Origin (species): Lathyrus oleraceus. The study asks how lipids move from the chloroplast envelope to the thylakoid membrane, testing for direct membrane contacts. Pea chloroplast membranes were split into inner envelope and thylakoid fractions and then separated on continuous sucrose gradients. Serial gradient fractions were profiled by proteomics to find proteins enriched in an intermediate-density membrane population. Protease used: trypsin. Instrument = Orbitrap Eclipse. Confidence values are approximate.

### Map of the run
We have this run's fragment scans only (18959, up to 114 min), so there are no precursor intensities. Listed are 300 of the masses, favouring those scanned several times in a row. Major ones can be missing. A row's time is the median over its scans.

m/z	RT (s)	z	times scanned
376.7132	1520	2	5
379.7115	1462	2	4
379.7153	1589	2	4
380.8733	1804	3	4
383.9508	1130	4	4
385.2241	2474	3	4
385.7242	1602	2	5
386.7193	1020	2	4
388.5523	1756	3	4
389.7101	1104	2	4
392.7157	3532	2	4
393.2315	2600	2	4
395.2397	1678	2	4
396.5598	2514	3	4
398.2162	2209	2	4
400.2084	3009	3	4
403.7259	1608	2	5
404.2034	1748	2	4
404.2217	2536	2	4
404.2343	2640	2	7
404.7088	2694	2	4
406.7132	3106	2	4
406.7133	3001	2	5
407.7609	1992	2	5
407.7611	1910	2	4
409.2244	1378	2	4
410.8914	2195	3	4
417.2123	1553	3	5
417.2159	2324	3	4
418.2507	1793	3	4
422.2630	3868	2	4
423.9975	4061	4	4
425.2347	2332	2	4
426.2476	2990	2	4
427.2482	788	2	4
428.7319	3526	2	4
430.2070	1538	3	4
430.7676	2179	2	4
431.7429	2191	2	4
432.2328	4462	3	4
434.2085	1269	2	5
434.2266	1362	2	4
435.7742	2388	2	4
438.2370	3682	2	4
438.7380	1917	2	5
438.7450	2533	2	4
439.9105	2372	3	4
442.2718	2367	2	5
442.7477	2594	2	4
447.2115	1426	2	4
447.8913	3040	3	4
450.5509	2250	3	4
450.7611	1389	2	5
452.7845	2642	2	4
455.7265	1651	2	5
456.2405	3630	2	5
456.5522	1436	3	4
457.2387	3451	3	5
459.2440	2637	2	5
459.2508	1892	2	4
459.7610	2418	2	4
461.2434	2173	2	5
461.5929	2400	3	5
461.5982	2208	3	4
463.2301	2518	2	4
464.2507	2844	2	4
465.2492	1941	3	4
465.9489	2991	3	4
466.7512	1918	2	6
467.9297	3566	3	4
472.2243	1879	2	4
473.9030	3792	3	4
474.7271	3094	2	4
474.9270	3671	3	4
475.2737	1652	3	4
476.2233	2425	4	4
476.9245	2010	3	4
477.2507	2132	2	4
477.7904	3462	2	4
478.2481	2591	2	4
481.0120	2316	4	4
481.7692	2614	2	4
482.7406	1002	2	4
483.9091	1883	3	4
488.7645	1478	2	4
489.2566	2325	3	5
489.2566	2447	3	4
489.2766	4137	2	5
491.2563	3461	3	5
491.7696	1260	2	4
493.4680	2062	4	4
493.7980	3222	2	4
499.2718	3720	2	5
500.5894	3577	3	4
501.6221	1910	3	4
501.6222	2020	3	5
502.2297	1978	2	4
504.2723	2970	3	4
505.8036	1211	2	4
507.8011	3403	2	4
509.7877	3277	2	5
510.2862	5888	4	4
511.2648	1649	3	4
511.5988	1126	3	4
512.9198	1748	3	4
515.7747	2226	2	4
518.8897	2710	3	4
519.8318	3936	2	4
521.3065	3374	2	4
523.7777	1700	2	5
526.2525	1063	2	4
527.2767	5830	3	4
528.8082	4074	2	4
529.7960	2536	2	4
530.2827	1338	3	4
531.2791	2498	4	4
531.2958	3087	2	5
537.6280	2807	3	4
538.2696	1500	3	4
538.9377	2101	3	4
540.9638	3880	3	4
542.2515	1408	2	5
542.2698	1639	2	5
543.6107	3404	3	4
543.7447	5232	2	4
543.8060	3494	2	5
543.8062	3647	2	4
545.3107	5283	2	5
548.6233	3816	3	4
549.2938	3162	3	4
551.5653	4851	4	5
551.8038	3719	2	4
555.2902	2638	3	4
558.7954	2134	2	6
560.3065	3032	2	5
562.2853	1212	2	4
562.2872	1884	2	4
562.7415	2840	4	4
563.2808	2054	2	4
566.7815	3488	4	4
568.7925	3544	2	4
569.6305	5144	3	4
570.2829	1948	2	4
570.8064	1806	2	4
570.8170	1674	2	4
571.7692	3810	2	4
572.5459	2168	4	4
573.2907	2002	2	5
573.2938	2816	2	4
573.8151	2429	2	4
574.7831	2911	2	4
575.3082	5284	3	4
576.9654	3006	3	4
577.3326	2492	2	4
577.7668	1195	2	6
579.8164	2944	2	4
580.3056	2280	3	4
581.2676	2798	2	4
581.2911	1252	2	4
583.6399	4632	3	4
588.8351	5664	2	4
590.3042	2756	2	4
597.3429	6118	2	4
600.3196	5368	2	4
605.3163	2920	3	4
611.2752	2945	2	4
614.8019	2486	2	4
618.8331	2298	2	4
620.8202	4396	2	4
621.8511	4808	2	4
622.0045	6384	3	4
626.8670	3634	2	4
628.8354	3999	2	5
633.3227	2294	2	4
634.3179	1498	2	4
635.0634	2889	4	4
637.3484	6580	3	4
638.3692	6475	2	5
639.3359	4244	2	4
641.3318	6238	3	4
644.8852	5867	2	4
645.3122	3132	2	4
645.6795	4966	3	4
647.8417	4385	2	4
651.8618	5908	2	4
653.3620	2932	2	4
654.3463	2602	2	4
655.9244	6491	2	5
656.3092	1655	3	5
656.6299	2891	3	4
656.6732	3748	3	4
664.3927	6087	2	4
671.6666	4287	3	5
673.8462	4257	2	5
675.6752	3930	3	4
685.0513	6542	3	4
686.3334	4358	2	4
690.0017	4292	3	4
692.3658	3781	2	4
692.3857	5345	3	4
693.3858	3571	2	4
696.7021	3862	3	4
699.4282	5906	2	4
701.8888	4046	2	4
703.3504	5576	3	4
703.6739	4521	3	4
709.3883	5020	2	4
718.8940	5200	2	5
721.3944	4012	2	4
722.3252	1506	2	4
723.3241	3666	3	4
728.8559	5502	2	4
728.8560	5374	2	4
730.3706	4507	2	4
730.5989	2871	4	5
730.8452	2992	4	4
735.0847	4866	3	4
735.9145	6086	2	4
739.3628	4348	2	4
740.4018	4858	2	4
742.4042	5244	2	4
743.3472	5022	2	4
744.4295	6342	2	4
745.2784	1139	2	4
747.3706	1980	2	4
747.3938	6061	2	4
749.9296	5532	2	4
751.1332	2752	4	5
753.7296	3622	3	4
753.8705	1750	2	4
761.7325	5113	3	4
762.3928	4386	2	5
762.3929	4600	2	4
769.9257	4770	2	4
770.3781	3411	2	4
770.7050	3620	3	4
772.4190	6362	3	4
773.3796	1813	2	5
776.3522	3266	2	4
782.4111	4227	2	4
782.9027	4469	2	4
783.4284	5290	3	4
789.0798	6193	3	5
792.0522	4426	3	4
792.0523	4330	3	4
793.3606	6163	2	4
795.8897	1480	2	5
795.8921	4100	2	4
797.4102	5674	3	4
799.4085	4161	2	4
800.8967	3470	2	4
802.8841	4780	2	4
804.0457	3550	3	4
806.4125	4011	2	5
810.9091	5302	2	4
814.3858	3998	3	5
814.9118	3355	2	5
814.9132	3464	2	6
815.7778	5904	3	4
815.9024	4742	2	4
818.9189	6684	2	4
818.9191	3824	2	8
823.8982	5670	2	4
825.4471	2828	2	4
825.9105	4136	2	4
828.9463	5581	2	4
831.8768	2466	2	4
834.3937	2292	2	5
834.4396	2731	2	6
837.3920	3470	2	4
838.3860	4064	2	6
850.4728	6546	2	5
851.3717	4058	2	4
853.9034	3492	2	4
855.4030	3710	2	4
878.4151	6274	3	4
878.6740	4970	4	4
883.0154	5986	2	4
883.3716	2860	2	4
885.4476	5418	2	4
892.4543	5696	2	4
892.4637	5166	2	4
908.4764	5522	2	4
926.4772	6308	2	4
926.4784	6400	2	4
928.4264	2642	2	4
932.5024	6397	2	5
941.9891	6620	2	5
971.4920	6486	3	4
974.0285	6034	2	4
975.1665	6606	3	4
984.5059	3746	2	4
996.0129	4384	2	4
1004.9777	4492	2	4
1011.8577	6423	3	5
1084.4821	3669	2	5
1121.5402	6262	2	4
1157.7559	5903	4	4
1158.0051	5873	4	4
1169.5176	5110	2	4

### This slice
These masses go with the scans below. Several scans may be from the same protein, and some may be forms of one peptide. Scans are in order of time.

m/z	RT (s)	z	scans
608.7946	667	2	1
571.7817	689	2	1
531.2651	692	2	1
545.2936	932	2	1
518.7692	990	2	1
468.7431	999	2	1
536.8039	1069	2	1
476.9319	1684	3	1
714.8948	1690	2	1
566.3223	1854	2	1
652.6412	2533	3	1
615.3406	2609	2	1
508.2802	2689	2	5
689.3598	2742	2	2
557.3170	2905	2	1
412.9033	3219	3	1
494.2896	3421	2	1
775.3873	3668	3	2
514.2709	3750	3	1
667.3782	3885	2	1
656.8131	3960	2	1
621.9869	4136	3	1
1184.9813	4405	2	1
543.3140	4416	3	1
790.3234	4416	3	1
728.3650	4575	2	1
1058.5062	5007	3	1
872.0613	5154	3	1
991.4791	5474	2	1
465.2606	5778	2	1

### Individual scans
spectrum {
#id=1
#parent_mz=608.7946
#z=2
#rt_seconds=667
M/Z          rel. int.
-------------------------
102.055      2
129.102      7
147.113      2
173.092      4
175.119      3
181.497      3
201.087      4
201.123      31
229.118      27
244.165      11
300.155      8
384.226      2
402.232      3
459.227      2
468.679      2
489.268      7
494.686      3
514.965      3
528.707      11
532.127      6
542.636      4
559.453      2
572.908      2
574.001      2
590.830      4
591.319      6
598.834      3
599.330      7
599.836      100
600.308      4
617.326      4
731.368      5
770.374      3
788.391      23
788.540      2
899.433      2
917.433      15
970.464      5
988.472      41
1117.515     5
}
Annotated peaks: [(147.11, "y1"), (244.17, "y2"), (402.23, "y4"), (489.27, "y5"), (617.33, "y6"), (731.37, "y7"), (788.39, "y8"), (917.43, "y9"), (988.47, "y10"), (1117.52, "y11"), (229.12, "b2"), (300.16, "b3"), (129.10, "y1-H2O"), (384.23, "y4-H2O"), (770.37, "y8-H2O"), (970.46, "y10-H2O"), (201.12, "a2"), (173.09, "internal EA-CO"), (201.09, "internal EA"), (102.06, "imm. E")]
Putative IDs:
  VEAEGNQSGTPK (99%)
Source protein: Peptidyl-prolyl cis-trans isomerase (KIW84_054515, A0A9D4WVJ0)

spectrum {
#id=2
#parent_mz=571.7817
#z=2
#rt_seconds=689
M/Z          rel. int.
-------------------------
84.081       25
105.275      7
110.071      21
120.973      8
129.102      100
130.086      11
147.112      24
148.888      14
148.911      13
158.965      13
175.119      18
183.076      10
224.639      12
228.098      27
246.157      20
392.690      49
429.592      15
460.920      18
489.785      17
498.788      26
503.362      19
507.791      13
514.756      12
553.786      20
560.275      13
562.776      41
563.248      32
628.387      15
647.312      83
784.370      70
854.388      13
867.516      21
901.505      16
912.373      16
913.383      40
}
Annotated peaks: [(175.12, "y1"), (246.16, "y2"), (560.28, "y5"), (647.31, "y6"), (784.37, "y7"), (392.69, "y7++"), (228.10, "b3-H2O"), (562.78, "precursor-H2O++"), (110.07, "imm. H")]
Putative IDs:
  SSAIHSANEAR (99%)
Source protein: Uncharacterized protein (KIW84_074098, A0A9D4VSV0)

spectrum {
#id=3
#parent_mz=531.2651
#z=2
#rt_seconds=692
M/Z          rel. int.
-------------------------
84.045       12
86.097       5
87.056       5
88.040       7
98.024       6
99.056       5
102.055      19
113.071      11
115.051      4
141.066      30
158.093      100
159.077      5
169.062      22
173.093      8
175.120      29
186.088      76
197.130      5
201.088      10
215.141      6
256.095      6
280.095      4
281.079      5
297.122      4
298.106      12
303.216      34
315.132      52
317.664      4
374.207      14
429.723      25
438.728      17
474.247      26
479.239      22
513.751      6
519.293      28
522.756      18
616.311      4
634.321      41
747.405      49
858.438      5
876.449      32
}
Annotated peaks: [(175.12, "y1"), (303.22, "y2"), (519.29, "y4"), (634.32, "y5"), (317.66, "y5++"), (747.41, "y6"), (374.21, "y6++"), (876.45, "y7"), (438.73, "y7++"), (474.25, "y8++"), (186.09, "b2"), (315.13, "b3"), (616.31, "y5-H2O"), (858.44, "y7-H2O"), (429.72, "y7-H2O++"), (169.06, "b2-NH3"), (297.12, "b3-H2O"), (298.11, "b3-NH3"), (87.06, "a1"), (158.09, "a2"), (522.76, "precursor-NH3++"), (173.09, "internal AE-CO"), (201.09, "internal AE"), (84.05, "imm. E-H2O"), (86.10, "imm. L/I"), (88.04, "imm. D"), (102.06, "imm. E")]
Putative IDs:
  NAELDSEKR (99%)
Source protein: Chlorophyll a-b binding protein, chloroplastic (KIW84_076717, A0A9D5A3V3)

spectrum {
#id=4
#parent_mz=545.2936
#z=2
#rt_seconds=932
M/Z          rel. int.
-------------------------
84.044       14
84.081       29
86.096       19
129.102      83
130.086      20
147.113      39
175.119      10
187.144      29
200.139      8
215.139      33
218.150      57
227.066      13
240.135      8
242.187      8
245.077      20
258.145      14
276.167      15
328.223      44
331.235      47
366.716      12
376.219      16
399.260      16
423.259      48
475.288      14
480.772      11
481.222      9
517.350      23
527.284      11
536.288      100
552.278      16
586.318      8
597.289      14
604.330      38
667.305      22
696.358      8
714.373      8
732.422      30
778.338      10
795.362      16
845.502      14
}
Annotated peaks: [(147.11, "y1"), (376.22, "y3"), (475.29, "y4"), (604.33, "y5"), (732.42, "y6"), (366.72, "y6++"), (845.50, "y7"), (423.26, "y7++"), (480.77, "y8++"), (245.08, "b2"), (714.37, "b6"), (129.10, "y1-H2O"), (130.09, "y1-NH3"), (258.15, "y2-NH3"), (586.32, "y5-H2O"), (227.07, "b2-H2O"), (597.29, "b5-H2O"), (696.36, "b6-H2O"), (536.29, "precursor-H2O++"), (242.19, "internal LK"), (84.04, "imm. E-H2O"), (84.08, "imm. K-NH3"), (86.10, "imm. L/I")]
Putative IDs:
  EDLKEVTQK (99%)
Source protein: Peptidyl-prolyl cis-trans isomerase (KIW84_054515, A0A9D4WVJ0)

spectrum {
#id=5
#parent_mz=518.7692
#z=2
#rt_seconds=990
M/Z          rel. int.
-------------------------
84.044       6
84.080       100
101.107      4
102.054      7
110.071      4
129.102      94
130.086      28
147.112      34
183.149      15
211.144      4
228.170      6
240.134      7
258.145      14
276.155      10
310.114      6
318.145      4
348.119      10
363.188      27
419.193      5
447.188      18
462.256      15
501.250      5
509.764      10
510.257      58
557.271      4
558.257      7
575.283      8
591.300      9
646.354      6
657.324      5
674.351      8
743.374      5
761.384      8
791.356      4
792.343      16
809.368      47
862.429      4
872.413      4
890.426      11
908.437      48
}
Annotated peaks: none made
Putative IDs: not identified

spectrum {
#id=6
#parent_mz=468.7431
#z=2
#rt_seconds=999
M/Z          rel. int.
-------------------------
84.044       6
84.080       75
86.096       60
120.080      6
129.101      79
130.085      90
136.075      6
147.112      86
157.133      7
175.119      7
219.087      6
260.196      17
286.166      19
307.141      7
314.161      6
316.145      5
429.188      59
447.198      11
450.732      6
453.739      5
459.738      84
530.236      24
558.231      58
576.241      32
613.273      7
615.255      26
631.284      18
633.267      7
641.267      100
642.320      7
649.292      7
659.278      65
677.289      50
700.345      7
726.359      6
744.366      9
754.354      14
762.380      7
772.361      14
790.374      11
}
Annotated peaks: none made
Putative IDs: not identified

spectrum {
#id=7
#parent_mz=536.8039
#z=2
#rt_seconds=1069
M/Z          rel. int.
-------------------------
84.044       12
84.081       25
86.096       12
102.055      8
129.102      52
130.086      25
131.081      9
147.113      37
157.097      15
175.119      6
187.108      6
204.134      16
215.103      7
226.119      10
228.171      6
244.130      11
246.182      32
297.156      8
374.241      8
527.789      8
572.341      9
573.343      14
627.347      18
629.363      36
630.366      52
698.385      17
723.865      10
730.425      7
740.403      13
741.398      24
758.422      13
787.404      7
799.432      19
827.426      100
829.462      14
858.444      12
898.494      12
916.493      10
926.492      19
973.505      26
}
Annotated peaks: [(147.11, "y1"), (246.18, "y2"), (627.35, "b5"), (698.39, "b6"), (827.43, "b7"), (926.49, "b8"), (129.10, "y1-H2O"), (130.09, "y1-NH3"), (228.17, "y2-H2O"), (799.43, "a7"), (84.04, "imm. E-H2O"), (84.08, "imm. K-NH3"), (86.10, "imm. L/I"), (102.06, "imm. E")]
Putative IDs:
  VRELEAEVK (99%)
Source protein: Uncharacterized protein (KIW84_074098, A0A9D4VSV0)

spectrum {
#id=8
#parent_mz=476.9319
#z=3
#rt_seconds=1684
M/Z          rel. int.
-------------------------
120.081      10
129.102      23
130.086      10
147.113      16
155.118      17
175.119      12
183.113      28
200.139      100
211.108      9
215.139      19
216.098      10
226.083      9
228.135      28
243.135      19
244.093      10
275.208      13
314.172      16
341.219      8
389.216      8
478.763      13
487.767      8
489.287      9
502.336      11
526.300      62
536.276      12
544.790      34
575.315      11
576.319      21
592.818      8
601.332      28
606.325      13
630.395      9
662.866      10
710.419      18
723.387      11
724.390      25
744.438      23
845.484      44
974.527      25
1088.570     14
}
Annotated peaks: [(147.11, "y1"), (275.21, "y2"), (502.34, "y4"), (630.40, "y5"), (744.44, "y6"), (845.48, "y7"), (974.53, "y8"), (487.77, "y8++"), (1088.57, "y9"), (544.79, "y9++"), (601.33, "y10++"), (228.14, "b2"), (341.22, "b3"), (129.10, "y1-H2O"), (130.09, "y1-NH3"), (478.76, "y8-H2O++"), (536.28, "y9-NH3++"), (592.82, "y10-NH3++"), (211.11, "b2-NH3"), (200.14, "a2"), (216.10, "internal TN"), (226.08, "internal NE-H2O"), (244.09, "internal NE")]
Putative IDs:
  NLLNETNQNLKK (99%)
Source protein: Uncharacterized protein (KIW84_074098, A0A9D4VSV0)

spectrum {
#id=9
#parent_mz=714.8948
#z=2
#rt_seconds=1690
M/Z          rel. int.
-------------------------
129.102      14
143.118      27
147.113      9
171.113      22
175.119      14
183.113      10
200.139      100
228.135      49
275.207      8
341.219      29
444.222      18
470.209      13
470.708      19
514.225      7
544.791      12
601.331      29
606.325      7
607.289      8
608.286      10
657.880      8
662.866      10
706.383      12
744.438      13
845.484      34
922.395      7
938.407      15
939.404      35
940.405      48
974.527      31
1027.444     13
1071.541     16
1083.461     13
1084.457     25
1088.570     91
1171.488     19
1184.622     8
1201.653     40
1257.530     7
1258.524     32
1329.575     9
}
Same neutral mass as scan 8, at another charge and at about the same time. The peaks in common include that scan's y1, y2, y6, y7, y8, y9, y9++ and y10++.
Annotated peaks: [(147.11, "y1"), (275.21, "y2"), (744.44, "y6"), (845.48, "y7"), (974.53, "y8"), (1088.57, "y9"), (544.79, "y9++"), (1201.65, "y10"), (601.33, "y10++"), (657.88, "y11++"), (228.14, "b2"), (341.22, "b3"), (129.10, "y1-H2O"), (1071.54, "y9-NH3"), (1184.62, "y10-NH3"), (200.14, "a2"), (706.38, "precursor-NH3++")]
Putative IDs:
  NLLNETNQNLKK (99%)
Source protein: Uncharacterized protein (KIW84_074098, A0A9D4VSV0)

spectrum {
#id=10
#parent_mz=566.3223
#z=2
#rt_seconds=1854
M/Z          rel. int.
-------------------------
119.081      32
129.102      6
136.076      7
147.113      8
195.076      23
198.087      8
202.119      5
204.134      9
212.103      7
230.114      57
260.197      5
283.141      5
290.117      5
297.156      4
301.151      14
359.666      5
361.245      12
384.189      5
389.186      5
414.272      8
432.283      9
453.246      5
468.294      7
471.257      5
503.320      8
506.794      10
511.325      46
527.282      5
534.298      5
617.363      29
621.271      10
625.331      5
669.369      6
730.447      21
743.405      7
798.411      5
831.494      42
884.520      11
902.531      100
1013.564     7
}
Annotated peaks: [(147.11, "y1"), (260.20, "y2"), (361.25, "y3"), (432.28, "y4"), (503.32, "y5"), (617.36, "y6"), (730.45, "y7"), (831.49, "y8"), (902.53, "y9"), (230.11, "b2"), (301.15, "b3"), (129.10, "y1-H2O"), (414.27, "y4-H2O"), (884.52, "y9-H2O"), (1013.56, "y10-NH3"), (506.79, "y10-H2O++"), (212.10, "b2-H2O"), (283.14, "b3-H2O"), (384.19, "b4-H2O"), (202.12, "a2")]
Putative IDs:
  TQATINAATLK (99%)
Source protein: Uncharacterized protein (KIW84_015818, A0A9D5H117)

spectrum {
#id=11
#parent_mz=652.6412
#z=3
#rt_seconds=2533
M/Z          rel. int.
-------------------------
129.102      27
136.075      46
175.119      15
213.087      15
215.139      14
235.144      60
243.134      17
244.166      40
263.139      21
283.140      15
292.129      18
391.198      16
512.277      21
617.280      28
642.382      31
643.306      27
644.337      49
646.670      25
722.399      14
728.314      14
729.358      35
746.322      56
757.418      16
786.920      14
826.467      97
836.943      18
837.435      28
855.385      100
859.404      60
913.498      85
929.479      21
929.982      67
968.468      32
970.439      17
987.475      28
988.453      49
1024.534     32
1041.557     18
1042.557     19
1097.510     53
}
Annotated peaks: [(244.17, "y2"), (617.28, "y5"), (746.32, "y6"), (859.40, "y7"), (988.45, "y8"), (643.31, "b6"), (855.39, "b8"), (968.47, "b9"), (1097.51, "b10"), (129.10, "y1-H2O"), (728.31, "y6-H2O"), (970.44, "y8-H2O")]
Putative IDs:
  KPSNESPDIEIEDEEPK (90%)
Source protein: Phosphotyrosine protein phosphatase domain-containing protein (KIW84_066150, A0A9D4WF10)
Another precursor seems to contribute: VYQSPSPEVGLK (2+, m/z 652.35): b2 263.14, b3 391.20, y6 642.38, y8 826.47, y9 913.50, b9 987.48, y10 1041.56

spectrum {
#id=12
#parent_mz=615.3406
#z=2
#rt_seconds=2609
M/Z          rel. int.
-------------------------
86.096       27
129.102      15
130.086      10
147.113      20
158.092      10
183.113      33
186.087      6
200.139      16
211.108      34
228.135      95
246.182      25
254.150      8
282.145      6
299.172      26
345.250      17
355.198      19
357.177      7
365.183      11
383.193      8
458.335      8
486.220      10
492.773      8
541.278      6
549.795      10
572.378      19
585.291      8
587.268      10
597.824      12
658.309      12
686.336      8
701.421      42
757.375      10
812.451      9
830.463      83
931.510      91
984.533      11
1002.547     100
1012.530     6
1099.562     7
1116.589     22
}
Annotated peaks: [(147.11, "y1"), (246.18, "y2"), (345.25, "y3"), (458.34, "y4"), (572.38, "y5"), (701.42, "y6"), (830.46, "y7"), (931.51, "y8"), (1002.55, "y9"), (1116.59, "y10"), (228.14, "b2"), (299.17, "b3"), (658.31, "b6"), (129.10, "y1-H2O"), (130.09, "y1-NH3"), (812.45, "y7-H2O"), (984.53, "y9-H2O"), (492.77, "y9-H2O++"), (1099.56, "y10-NH3"), (549.80, "y10-H2O++"), (211.11, "b2-NH3"), (282.15, "b3-NH3"), (383.19, "b4-NH3"), (200.14, "a2"), (158.09, "internal NA-CO"), (186.09, "internal NA"), (357.18, "internal ENL"), (486.22, "internal EENL"), (86.10, "imm. L/I")]
Putative IDs:
  LNATEENLVVK (99%)
Source protein: Uncharacterized protein (KIW84_074098, A0A9D4VSV0)

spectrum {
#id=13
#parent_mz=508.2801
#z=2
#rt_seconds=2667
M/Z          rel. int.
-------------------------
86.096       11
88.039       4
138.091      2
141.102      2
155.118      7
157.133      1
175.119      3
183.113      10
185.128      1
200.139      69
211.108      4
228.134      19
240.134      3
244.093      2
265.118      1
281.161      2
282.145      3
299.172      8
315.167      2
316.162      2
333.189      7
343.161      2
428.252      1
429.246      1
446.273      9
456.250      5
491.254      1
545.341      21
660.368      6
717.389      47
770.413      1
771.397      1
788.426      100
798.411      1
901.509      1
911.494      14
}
Annotated peaks: [(175.12, "y1"), (333.19, "y3"), (446.27, "y4"), (545.34, "y5"), (660.37, "y6"), (717.39, "y7"), (788.43, "y8"), (901.51, "y9"), (228.13, "b2"), (299.17, "b3"), (316.16, "y3-NH3"), (429.25, "y4-NH3"), (770.41, "y8-H2O"), (771.40, "y8-NH3"), (211.11, "b2-NH3"), (281.16, "b3-H2O"), (282.15, "b3-NH3"), (200.14, "a2"), (157.13, "internal LA-CO"), (185.13, "internal LA"), (244.09, "internal AGD"), (343.16, "internal AGDV"), (86.10, "imm. L/I"), (88.04, "imm. D")]
Putative IDs:
  NLAGDVIGTR (99%)
Source protein: Chlorophyll a-b binding protein, chloroplastic (KIW84_076717, A0A9D5A3V3)

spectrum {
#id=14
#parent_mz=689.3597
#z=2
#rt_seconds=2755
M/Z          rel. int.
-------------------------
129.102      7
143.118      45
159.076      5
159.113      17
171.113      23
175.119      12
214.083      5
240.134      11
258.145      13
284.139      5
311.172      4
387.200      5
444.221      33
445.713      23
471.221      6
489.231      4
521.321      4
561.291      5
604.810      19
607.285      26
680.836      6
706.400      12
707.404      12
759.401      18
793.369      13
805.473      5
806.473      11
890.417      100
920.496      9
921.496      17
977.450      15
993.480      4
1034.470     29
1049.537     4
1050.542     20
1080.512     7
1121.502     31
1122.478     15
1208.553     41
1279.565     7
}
Annotated peaks: [(521.32, "y4"), (706.40, "y6"), (805.47, "y7"), (920.50, "y8"), (1049.54, "y9"), (171.11, "b2"), (258.15, "b3"), (129.10, "y1-H2O"), (240.13, "b3-H2O"), (311.17, "b4-H2O"), (143.12, "a2")]
Putative IDs:
  GISAEDVNAAFRK (99%)
Source protein: Glyceraldehyde-3-phosphate dehydrogenase B, chloroplastic (GAPB, P12859)
Another precursor seems to contribute: VASSGSPWYGPDR (2+, m/z 689.82): y1 175.12, y3 387.20, y4 444.22, b6 489.23, y5 607.29, y6 793.37, y7 890.42, y8 977.45, y9 1034.47, y10 1121.50, y12 1279.57

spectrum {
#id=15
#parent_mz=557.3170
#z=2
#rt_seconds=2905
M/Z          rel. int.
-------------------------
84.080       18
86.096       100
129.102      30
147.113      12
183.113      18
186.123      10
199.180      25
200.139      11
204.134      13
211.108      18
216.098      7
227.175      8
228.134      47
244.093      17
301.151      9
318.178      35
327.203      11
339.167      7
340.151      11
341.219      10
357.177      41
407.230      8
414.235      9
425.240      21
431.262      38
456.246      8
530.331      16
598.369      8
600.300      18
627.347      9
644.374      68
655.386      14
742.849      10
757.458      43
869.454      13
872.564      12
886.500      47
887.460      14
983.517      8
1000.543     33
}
Annotated peaks: [(147.11, "y1"), (204.13, "y2"), (318.18, "y3"), (431.26, "y4"), (530.33, "y5"), (644.37, "y6"), (757.46, "y7"), (886.50, "y8"), (1000.54, "y9"), (228.13, "b2"), (357.18, "b3"), (129.10, "y1-H2O"), (186.12, "y2-H2O"), (301.15, "y3-NH3"), (414.24, "y4-NH3"), (627.35, "y6-NH3"), (983.52, "y9-NH3"), (211.11, "b2-NH3"), (339.17, "b3-H2O"), (340.15, "b3-NH3"), (200.14, "a2"), (216.10, "internal NE-CO"), (244.09, "internal NE"), (327.20, "internal INV"), (456.25, "internal EINV"), (84.08, "imm. K-NH3"), (86.10, "imm. L/I")]
Putative IDs:
  INEINVLNGK (99%)
Source protein: Uncharacterized protein (KIW84_074098, A0A9D4VSV0)

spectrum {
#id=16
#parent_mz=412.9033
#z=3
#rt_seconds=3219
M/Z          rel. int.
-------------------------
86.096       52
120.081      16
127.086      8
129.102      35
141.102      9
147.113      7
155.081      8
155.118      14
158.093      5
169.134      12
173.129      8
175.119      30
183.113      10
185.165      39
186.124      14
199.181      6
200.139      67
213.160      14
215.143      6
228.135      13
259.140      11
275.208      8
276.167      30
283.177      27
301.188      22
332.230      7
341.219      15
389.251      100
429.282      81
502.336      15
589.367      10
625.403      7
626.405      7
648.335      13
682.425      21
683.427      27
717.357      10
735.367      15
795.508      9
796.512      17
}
Annotated peaks: [(175.12, "y1"), (276.17, "y2"), (389.25, "y3"), (502.34, "y4"), (589.37, "y5"), (648.34, "b6"), (735.37, "b7"), (158.09, "y1-NH3"), (259.14, "y2-NH3"), (186.12, "y3-H2O++"), (141.10, "b3-H2O++"), (717.36, "b7-H2O"), (86.10, "imm. L/I"), (120.08, "imm. F")]
Putative IDs:
  KLGFSDSIITR (99%)
Source protein: Amine oxidase domain-containing protein (KIW84_015059, A0A9D5BPR0)
Another precursor seems to contribute: NILVIGPVPGKK (3+, m/z 412.27): y1 147.11, b2 228.14, y2 275.21, y3 332.23, b3 341.22, y4 429.28, y6 625.40, y7 682.43, y8 795.51

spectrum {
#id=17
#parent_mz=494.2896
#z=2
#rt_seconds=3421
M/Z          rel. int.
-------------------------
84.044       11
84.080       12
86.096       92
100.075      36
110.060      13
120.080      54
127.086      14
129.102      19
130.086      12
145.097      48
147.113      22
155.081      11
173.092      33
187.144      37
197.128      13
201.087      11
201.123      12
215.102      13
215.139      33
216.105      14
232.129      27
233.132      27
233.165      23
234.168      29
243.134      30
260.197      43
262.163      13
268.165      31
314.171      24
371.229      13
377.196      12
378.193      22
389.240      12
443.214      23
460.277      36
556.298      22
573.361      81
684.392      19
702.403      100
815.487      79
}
Annotated peaks: [(147.11, "y1"), (260.20, "y2"), (389.24, "y3"), (460.28, "y4"), (573.36, "y5"), (702.40, "y6"), (815.49, "y7"), (173.09, "b2"), (129.10, "y1-H2O"), (130.09, "y1-NH3"), (371.23, "y3-H2O"), (684.39, "y6-H2O"), (155.08, "b2-H2O"), (268.17, "b3-H2O"), (145.10, "a2"), (187.14, "internal TL-CO"), (197.13, "internal TL-H2O"), (201.09, "internal AE"), (215.14, "internal TL"), (243.13, "internal LQ[+0.9840]"), (314.17, "internal Q[+0.9840]LA"), (443.21, "internal Q[+0.9840]LAE"), (84.04, "imm. E-H2O"), (84.08, "imm. K-NH3"), (86.10, "imm. L/I")]
Putative IDs:
  ATLQ[+0.9840]LAEIK (99%)
Source protein: Chlorophyll a-b binding protein, chloroplastic (KIW84_076717, A0A9D5A3V3)

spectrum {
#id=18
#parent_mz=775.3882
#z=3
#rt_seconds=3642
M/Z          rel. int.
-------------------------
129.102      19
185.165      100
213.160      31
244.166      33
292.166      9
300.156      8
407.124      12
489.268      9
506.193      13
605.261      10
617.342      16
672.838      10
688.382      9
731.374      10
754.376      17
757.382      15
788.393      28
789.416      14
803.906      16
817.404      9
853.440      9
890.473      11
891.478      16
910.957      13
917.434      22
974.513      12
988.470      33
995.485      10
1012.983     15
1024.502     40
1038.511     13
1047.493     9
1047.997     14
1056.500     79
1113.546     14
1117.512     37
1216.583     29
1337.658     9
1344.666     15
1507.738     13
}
Against scan 1, the neutral mass is about 1107.57 Da heavier. Shared peaks include that scan's y2, y5, y7, y8, y9, y10 and y11.
Annotated peaks: [(244.17, "y2"), (489.27, "y5"), (731.37, "y7"), (788.39, "y8"), (917.43, "y9"), (988.47, "y10"), (1117.51, "y11"), (1216.58, "y12"), (1344.67, "y13"), (672.84, "y13++"), (1507.74, "y14"), (754.38, "y14++"), (803.91, "y15++"), (853.44, "y16++"), (910.96, "y17++"), (1012.98, "y19++"), (1056.50, "y20++"), (213.16, "b2"), (129.10, "y1-H2O"), (1024.50, "y20-CH4SO++"), (1047.49, "y20-H2O++"), (1048.00, "y20-NH3++"), (185.17, "a2"), (292.17, "internal YK"), (300.16, "internal VEA"), (407.12, "internal SGM[+15.9949]D")]
Putative IDs:
  VLSGM[+15.9949]DVVYKVEAEGNQSGTPK (99%)
Source protein: Peptidyl-prolyl cis-trans isomerase (KIW84_054515, A0A9D4WVJ0)

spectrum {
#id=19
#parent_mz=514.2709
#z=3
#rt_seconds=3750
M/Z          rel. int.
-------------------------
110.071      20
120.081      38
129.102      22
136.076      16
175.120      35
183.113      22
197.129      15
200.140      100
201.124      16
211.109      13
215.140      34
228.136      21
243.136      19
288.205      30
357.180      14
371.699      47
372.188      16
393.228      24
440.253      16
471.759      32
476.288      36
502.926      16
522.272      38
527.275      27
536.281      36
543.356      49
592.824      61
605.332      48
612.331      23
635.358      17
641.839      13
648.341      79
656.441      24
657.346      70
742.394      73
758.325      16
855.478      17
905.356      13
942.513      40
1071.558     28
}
Annotated peaks: [(175.12, "y1"), (476.29, "y4"), (605.33, "y5"), (742.39, "y6"), (371.70, "y6++"), (855.48, "y7"), (942.51, "y8"), (471.76, "y8++"), (1071.56, "y9"), (536.28, "y9++"), (592.82, "y10++"), (657.35, "y11++"), (228.14, "b2"), (357.18, "b3"), (527.28, "y9-H2O++"), (648.34, "y11-H2O++"), (211.11, "b2-NH3"), (200.14, "a2"), (183.11, "internal SL-H2O"), (197.13, "internal LT-H2O"), (201.12, "internal SL"), (215.14, "internal LT"), (243.14, "internal LE"), (110.07, "imm. H")]
Putative IDs:
  NLELESLHESLTR (99%)
Source protein: Uncharacterized protein (KIW84_074098, A0A9D4VSV0)

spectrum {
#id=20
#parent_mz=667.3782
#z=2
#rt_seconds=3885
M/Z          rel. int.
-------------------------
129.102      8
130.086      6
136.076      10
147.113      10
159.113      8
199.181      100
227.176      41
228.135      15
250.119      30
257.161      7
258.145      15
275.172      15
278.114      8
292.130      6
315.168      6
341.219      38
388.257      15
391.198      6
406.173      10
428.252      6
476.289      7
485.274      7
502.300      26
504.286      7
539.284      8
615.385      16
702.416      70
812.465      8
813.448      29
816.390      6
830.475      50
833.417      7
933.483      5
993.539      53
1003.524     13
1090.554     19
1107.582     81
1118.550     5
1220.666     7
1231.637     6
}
Annotated peaks: [(147.11, "y1"), (275.17, "y2"), (388.26, "y3"), (502.30, "y4"), (615.39, "y5"), (702.42, "y6"), (830.48, "y7"), (993.54, "y8"), (1107.58, "y9"), (1220.67, "y10"), (227.18, "b2"), (341.22, "b3"), (504.29, "b4"), (129.10, "y1-H2O"), (130.09, "y1-NH3"), (257.16, "y2-H2O"), (258.15, "y2-NH3"), (485.27, "y4-NH3"), (812.47, "y7-H2O"), (813.45, "y7-NH3"), (1090.55, "y9-NH3"), (199.18, "a2"), (476.29, "a4"), (228.14, "internal LN"), (250.12, "internal NY-CO"), (278.11, "internal NY"), (292.13, "internal YQ"), (315.17, "internal SLN"), (391.20, "internal LNY"), (406.17, "internal NYQ"), (428.25, "internal SLNL"), (136.08, "imm. Y")]
Putative IDs:
  LLNYQSLNLQK (99%)
Source protein: Amine oxidase domain-containing protein (KIW84_015059, A0A9D5BPR0)

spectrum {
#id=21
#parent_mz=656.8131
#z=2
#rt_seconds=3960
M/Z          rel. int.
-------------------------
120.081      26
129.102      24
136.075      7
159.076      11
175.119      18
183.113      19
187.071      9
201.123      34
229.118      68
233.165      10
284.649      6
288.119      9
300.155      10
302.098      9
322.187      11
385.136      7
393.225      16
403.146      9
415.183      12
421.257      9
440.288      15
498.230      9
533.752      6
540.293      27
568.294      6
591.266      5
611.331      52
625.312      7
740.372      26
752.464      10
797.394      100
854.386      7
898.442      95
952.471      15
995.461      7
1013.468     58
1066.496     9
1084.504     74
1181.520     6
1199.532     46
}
Annotated peaks: [(175.12, "y1"), (322.19, "y2"), (393.23, "y3"), (540.29, "y4"), (611.33, "y5"), (740.37, "y6"), (797.39, "y7"), (898.44, "y8"), (1013.47, "y9"), (1084.50, "y10"), (1199.53, "y11"), (229.12, "b2"), (300.16, "b3"), (415.18, "b4"), (995.46, "y9-H2O"), (498.23, "y9-H2O++"), (1066.50, "y10-H2O"), (533.75, "y10-H2O++"), (1181.52, "y11-H2O"), (591.27, "y11-H2O++"), (201.12, "a2"), (159.08, "internal TG"), (187.07, "internal DA"), (288.12, "internal ADT"), (302.10, "internal DAD"), (403.15, "internal DADT"), (120.08, "imm. F")]
Putative IDs:
  IDADTGEAFAFR (99%)
Source protein: Nine-cis-epoxycarotenoid dioxygenase4 (nced4, Q8LP14)

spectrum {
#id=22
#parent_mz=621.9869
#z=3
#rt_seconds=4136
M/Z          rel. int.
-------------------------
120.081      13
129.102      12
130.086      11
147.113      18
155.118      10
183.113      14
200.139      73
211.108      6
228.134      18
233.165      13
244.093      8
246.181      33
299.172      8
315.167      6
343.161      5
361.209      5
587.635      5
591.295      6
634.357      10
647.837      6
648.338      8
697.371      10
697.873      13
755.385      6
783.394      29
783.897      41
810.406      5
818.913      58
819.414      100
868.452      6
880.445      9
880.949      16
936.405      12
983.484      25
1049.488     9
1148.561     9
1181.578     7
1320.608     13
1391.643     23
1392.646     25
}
Against scan 13, this peptide measures about 848.39 Da heavier. The peaks in common include that scan's b2 and b3. Shifted by that mass: that scan's y3 to 1181.58 (y10 here).
Annotated peaks: [(147.11, "y1"), (246.18, "y2"), (361.21, "y3"), (1181.58, "y10"), (591.30, "y10++"), (647.84, "y11++"), (697.37, "y12++"), (783.39, "y14++"), (818.91, "y15++"), (228.13, "b2"), (299.17, "b3"), (129.10, "y1-H2O"), (130.09, "y1-NH3"), (810.41, "y15-NH3++"), (211.11, "b2-NH3"), (200.14, "a2"), (244.09, "internal AGD"), (343.16, "internal AGDV"), (120.08, "imm. F"), (648.34, "y11++ iso1"), (697.87, "y12++ iso1"), (783.90, "y14++ iso1"), (819.41, "y15++ iso1")]
Putative IDs:
  NLAGDVIGTRTEFEDVK (99%)
Source protein: Chlorophyll a-b binding protein, chloroplastic (KIW84_076717, A0A9D5A3V3)

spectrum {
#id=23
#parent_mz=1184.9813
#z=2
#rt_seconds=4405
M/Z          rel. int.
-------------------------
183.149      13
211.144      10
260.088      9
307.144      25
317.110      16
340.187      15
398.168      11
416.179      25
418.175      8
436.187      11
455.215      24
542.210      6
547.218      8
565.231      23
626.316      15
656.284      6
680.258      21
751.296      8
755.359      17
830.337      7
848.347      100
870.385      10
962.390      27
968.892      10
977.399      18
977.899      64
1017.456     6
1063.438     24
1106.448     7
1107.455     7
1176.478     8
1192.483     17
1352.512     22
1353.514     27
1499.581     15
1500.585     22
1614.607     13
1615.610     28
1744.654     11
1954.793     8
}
Annotated peaks: [(307.14, "y2"), (436.19, "y3"), (565.23, "y4"), (680.26, "y5"), (751.30, "y6"), (848.35, "y7"), (962.39, "y8"), (1063.44, "y9"), (1192.48, "y10"), (1352.51, "y11"), (1499.58, "y12"), (1614.61, "y13"), (977.40, "y16++"), (416.18, "b5"), (626.32, "b7"), (755.36, "b8"), (870.39, "b9"), (1017.46, "b10"), (418.18, "y3-H2O"), (547.22, "y4-H2O"), (830.34, "y7-H2O"), (968.89, "y16-NH3++"), (398.17, "b5-H2O"), (1176.48, "precursor-NH3++"), (183.15, "internal PL-CO"), (211.14, "internal PL"), (260.09, "internal SGD"), (317.11, "internal GSGD"), (340.19, "internal PLE"), (455.22, "internal DPLE"), (542.21, "internal PADEE"), (1353.51, "y11 iso1"), (1500.59, "y12 iso1")]
Putative IDs:
  VGSGDPLEDFC[+57.0215]ETNPADEEC[+57.0215]K (99%)
Source protein: Glyceraldehyde-3-phosphate dehydrogenase B, chloroplastic (GAPB, P12859)

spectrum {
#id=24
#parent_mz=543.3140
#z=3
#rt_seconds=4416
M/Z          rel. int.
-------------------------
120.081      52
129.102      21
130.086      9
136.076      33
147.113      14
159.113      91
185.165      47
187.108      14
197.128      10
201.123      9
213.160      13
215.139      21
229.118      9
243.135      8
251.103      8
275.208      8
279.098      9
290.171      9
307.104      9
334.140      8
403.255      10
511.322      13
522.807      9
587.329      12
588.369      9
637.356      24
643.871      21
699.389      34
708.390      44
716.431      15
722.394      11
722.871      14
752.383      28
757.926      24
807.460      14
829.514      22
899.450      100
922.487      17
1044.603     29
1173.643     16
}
Annotated peaks: [(147.11, "y1"), (275.21, "y2"), (588.37, "y5"), (716.43, "y6"), (829.51, "y7"), (1044.60, "y9"), (522.81, "y9++"), (1173.64, "y10"), (587.33, "y10++"), (643.87, "y11++"), (708.39, "y12++"), (757.93, "y13++"), (213.16, "b2"), (129.10, "y1-H2O"), (130.09, "y1-NH3"), (699.39, "y12-H2O++"), (185.17, "a2")]
Putative IDs:
  IVELESQLQEALKK (99%)
Source protein: Uncharacterized protein (KIW84_074098, A0A9D4VSV0)

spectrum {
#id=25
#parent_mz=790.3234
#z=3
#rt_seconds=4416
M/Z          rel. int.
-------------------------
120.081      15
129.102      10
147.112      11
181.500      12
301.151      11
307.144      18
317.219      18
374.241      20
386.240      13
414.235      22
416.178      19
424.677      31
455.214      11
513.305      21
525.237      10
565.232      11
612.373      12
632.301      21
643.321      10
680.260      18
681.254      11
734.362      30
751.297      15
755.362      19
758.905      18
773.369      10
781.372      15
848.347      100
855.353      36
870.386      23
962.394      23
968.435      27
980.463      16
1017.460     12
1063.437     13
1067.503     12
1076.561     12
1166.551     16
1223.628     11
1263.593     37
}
Same neutral mass as scan 23, in a different charge state and at about the same time. The peaks in common include that scan's b10, y2, y4, y5, y6, y7, y8 and y9.
Annotated peaks: [(147.11, "y1"), (307.14, "y2"), (565.23, "y4"), (680.26, "y5"), (751.30, "y6"), (848.35, "y7"), (424.68, "y7++"), (962.39, "y8"), (1063.44, "y9"), (301.15, "b4"), (416.18, "b5"), (755.36, "b8"), (870.39, "b9"), (1017.46, "b10"), (129.10, "a2"), (455.21, "internal DPLE"), (120.08, "imm. F")]
Putative IDs:
  VGSGDPLEDFC[+57.0215]ETNPADEEC[+57.0215]K (99%)
Source protein: Glyceraldehyde-3-phosphate dehydrogenase B, chloroplastic (GAPB, P12859)

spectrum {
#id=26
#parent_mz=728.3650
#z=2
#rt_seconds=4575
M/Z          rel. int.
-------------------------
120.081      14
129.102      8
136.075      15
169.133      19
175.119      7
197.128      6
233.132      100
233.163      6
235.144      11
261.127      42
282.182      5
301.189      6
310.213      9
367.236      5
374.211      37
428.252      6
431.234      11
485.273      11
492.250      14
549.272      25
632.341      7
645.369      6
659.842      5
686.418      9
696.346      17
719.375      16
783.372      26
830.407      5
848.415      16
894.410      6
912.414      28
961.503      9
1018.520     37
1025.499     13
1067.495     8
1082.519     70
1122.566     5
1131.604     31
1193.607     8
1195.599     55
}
Annotated peaks: [(492.25, "y4"), (549.27, "y5"), (696.35, "y6"), (783.37, "y7"), (912.41, "y8"), (1025.50, "y9"), (1082.52, "y10"), (1195.60, "y11"), (261.13, "b2"), (374.21, "b3"), (431.23, "b4"), (129.10, "y1-H2O"), (428.25, "y4-CH4SO"), (485.27, "y5-CH4SO"), (632.34, "y6-CH4SO"), (719.38, "y7-CH4SO"), (848.42, "y8-CH4SO"), (894.41, "y8-H2O"), (961.50, "y9-CH4SO"), (1018.52, "y10-CH4SO"), (1131.60, "y11-CH4SO"), (197.13, "b2-CH4SO"), (310.21, "b3-CH4SO"), (367.24, "b4-CH4SO"), (233.13, "a2"), (120.08, "imm. F")]
Putative IDs:
  M[+15.9949]ILGLESFGPM[+15.9949]TK (99%)
Source protein: Phosphotyrosine protein phosphatase domain-containing protein (KIW84_066150, A0A9D4WF10)

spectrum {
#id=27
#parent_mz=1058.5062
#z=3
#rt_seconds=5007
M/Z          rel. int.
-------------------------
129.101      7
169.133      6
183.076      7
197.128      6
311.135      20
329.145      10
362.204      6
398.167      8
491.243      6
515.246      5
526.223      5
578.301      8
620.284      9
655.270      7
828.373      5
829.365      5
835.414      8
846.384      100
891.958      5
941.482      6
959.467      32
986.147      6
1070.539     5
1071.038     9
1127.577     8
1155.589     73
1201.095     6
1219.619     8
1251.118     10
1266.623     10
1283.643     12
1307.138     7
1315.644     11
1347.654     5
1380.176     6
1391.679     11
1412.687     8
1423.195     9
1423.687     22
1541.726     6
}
Annotated peaks: [(362.20, "y3"), (491.24, "y4"), (620.28, "y5"), (846.38, "y7"), (959.47, "y8"), (1155.59, "y10"), (578.30, "y10++"), (1283.64, "y11"), (1412.69, "y12"), (1541.73, "y13"), (835.41, "y14++"), (891.96, "y15++"), (941.48, "y16++"), (1070.54, "y18++"), (1251.12, "y21++"), (1315.64, "y22++"), (1423.20, "y24++"), (329.15, "b3"), (129.10, "y1-H2O"), (828.37, "y7-H2O"), (829.37, "y7-NH3"), (1266.62, "y11-NH3"), (1307.14, "y22-NH3++"), (183.08, "b2-H2O"), (311.14, "b3-H2O"), (398.17, "b4-H2O"), (526.22, "b5-H2O"), (655.27, "b6-H2O"), (169.13, "internal PV-CO"), (197.13, "internal PV"), (515.25, "internal KEEQ"), (1071.04, "y18++ iso1"), (1423.69, "y24++ iso1")]
Putative IDs:
  EAQSQETM[+15.9949]IEEVLKEEQPVLPEEENTK (99%)
Source protein: Uncharacterized protein (KIW84_014266, A0A9D5BMM8)

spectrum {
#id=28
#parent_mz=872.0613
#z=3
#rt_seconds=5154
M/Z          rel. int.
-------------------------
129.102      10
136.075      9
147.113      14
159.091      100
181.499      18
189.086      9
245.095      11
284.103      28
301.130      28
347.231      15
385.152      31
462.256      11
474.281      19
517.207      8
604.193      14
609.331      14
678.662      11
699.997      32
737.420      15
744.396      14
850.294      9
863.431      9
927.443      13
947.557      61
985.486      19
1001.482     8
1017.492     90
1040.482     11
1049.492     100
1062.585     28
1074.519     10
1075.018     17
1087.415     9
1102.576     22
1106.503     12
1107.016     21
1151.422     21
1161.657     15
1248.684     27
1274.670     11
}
Annotated peaks: [(147.11, "y1"), (347.23, "y3"), (462.26, "y4"), (609.33, "y5"), (737.42, "y6"), (947.56, "y8"), (474.28, "y8++"), (1062.59, "y9"), (1161.66, "y10"), (1248.68, "y11"), (927.44, "y16++"), (1049.49, "y18++"), (1106.50, "y19++"), (517.21, "b4"), (129.10, "y1-H2O"), (1017.49, "y18-CH4SO++"), (1040.48, "y18-H2O++"), (1074.52, "y19-CH4SO++"), (385.15, "b3-H2O"), (189.09, "a2"), (245.10, "internal PM[+15.9949]"), (301.13, "internal WN"), (604.19, "internal PM[+15.9949]DED"), (159.09, "imm. W"), (1075.02, "y19-CH4SO++ iso1")]
Putative IDs:
  DTWNPM[+15.9949]DEDM[+15.9949]VSVDPIKFDSIK (99%)
Source protein: Acetyl-coenzyme A carboxylase carboxyl transferase subunit beta, chloroplastic (accD, P18823)

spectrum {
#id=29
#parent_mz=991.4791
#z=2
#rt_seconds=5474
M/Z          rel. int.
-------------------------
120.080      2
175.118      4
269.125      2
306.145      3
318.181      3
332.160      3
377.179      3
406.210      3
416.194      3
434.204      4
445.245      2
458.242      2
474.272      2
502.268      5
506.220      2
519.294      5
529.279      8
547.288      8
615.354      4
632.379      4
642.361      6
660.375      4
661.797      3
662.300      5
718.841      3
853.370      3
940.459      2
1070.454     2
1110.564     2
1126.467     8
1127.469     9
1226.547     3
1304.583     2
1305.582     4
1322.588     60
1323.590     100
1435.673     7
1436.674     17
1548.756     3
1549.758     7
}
Annotated peaks: [(175.12, "y1"), (377.18, "y3"), (506.22, "y4"), (853.37, "y7"), (1126.47, "y10"), (1322.59, "y12"), (661.80, "y12++"), (1435.67, "y13"), (1548.76, "y14"), (434.20, "b5"), (547.29, "b6"), (660.38, "b7"), (1304.58, "y12-H2O"), (269.13, "b4-H2O"), (416.19, "b5-H2O"), (529.28, "b6-H2O"), (642.36, "b7-H2O"), (406.21, "a5"), (519.29, "a6"), (632.38, "a7"), (306.15, "internal TGF"), (318.18, "internal GFL"), (120.08, "imm. F"), (1127.47, "y10 iso1")]
Putative IDs:
  GATGFLLPVGSEAFEESDR (90%)
Source protein: RING-type E3 ubiquitin transferase (KIW84_064611, A0A9D4WAR0)

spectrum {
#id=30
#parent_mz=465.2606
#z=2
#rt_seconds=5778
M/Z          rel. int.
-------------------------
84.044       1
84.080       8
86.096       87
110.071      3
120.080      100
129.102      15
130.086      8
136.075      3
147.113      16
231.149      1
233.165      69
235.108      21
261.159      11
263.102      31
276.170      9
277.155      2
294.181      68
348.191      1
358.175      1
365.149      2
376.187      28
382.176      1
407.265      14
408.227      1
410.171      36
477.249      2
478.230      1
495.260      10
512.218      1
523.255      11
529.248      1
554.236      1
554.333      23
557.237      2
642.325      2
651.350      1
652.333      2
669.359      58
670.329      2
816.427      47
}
Annotated peaks: [(147.11, "y1"), (294.18, "y2"), (407.27, "y3"), (554.33, "y4"), (669.36, "y5"), (816.43, "y6"), (261.16, "b2"), (376.19, "b3"), (523.26, "b4"), (129.10, "y1-H2O"), (130.09, "y1-NH3"), (276.17, "y2-H2O"), (277.16, "y2-NH3"), (651.35, "y5-H2O"), (652.33, "y5-NH3"), (358.18, "b3-H2O"), (233.17, "a2"), (348.19, "a3"), (495.26, "a4"), (235.11, "internal FD-CO"), (263.10, "internal FD"), (408.23, "internal FIF"), (410.17, "internal FDF"), (84.08, "imm. K-NH3"), (86.10, "imm. L/I"), (120.08, "imm. F")]
Putative IDs:
  LFDFIFK (99%)
Source protein: Amine oxidase domain-containing protein (KIW84_015059, A0A9D5BPR0)

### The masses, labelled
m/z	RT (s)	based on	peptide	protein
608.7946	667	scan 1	VEAEGNQSGTPK	Peptidyl-prolyl cis-trans isomerase (A0A9D4WVJ0)
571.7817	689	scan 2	SSAIHSANEAR	Uncharacterized protein (A0A9D4VSV0)
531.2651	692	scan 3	NAELDSEKR	Chlorophyll a-b binding protein, chloroplastic (A0A9D5A3V3)
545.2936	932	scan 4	EDLKEVTQK	Peptidyl-prolyl cis-trans isomerase (A0A9D4WVJ0)
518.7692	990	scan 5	unassigned	-
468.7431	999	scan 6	unassigned	-
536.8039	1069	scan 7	VRELEAEVK	Uncharacterized protein (A0A9D4VSV0)
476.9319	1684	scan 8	NLLNETNQNLKK	Uncharacterized protein (A0A9D4VSV0)
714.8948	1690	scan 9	NLLNETNQNLKK	Uncharacterized protein (A0A9D4VSV0)
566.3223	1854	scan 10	TQATINAATLK	Uncharacterized protein (A0A9D5H117)
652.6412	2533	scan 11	KPSNESPDIEIEDEEPK	Phosphotyrosine protein phosphatase domain-containing protein (A0A9D4WF10)
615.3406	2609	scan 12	LNATEENLVVK	Uncharacterized protein (A0A9D4VSV0)
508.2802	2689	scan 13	NLAGDVIGTR	Chlorophyll a-b binding protein, chloroplastic (A0A9D5A3V3)
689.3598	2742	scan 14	GISAEDVNAAFRK	GAPB
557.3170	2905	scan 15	INEINVLNGK	Uncharacterized protein (A0A9D4VSV0)
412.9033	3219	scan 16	KLGFSDSIITR	Amine oxidase domain-containing protein (A0A9D5BPR0)
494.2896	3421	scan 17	ATLQ[+0.9840]LAEIK	Chlorophyll a-b binding protein, chloroplastic (A0A9D5A3V3)
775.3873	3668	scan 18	VLSGM[+15.9949]DVVYKVEAEGNQSGTPK	Peptidyl-prolyl cis-trans isomerase (A0A9D4WVJ0)
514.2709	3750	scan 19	NLELESLHESLTR	Uncharacterized protein (A0A9D4VSV0)
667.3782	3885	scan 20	LLNYQSLNLQK	Amine oxidase domain-containing protein (A0A9D5BPR0)
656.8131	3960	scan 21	IDADTGEAFAFR	nced4
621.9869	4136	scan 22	NLAGDVIGTRTEFEDVK	Chlorophyll a-b binding protein, chloroplastic (A0A9D5A3V3)
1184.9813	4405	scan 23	VGSGDPLEDFC[+57.0215]ETNPADEEC[+57.0215]K	GAPB
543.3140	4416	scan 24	IVELESQLQEALKK	Uncharacterized protein (A0A9D4VSV0)
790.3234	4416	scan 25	VGSGDPLEDFC[+57.0215]ETNPADEEC[+57.0215]K	GAPB
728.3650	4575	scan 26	M[+15.9949]ILGLESFGPM[+15.9949]TK	Phosphotyrosine protein phosphatase domain-containing protein (A0A9D4WF10)
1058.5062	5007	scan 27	EAQSQETM[+15.9949]IEEVLKEEQPVLPEEENTK	Uncharacterized protein (A0A9D5BMM8)
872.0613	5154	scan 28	DTWNPM[+15.9949]DEDM[+15.9949]VSVDPIKFDSIK	accD
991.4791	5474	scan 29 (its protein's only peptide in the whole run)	GATGFLLPVGSEAFEESDR	RING-type E3 ubiquitin transferase (A0A9D4WAR0) (rests on one peptide)
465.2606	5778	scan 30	LFDFIFK	Amine oxidase domain-containing protein (A0A9D5BPR0)

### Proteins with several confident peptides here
- Scans 1, 4 and 18: 3 peptides of Peptidyl-prolyl cis-trans isomerase (KIW84_054515, A0A9D4WVJ0). These scans cover residues 51-59 and 193-214 of its 227 residues.
- Scans 2, 7, 8, 9, 12, 15, 19 and 24: 7 peptides of Uncharacterized protein (KIW84_074098, A0A9D4VSV0). These scans cover residues 90-98, 765-775, 786-798, 933-957, 1103-1114 and 1201-1210 of its 1360 residues.
- Scans 3, 13, 17 and 22: 4 peptides of Chlorophyll a-b binding protein, chloroplastic (KIW84_076717, A0A9D5A3V3). These scans cover residues 105-121, 208-216 and 237-245 of its 291 residues.
- Scans 11 and 26: 2 peptides of Phosphotyrosine protein phosphatase domain-containing protein (KIW84_066150, A0A9D4WF10). These scans cover residues 556-585 of its 697 residues.
- Scans 14, 23 and 25: 2 peptides of Glyceraldehyde-3-phosphate dehydrogenase B, chloroplastic (GAPB, P12859). These scans cover residues 339-351 and 428-448 of its 451 residues.
- Scans 16, 20 and 30: 3 peptides of Amine oxidase domain-containing protein (KIW84_015059, A0A9D5BPR0). These scans cover residues 109-119, 191-201 and 222-228 of its 330 residues.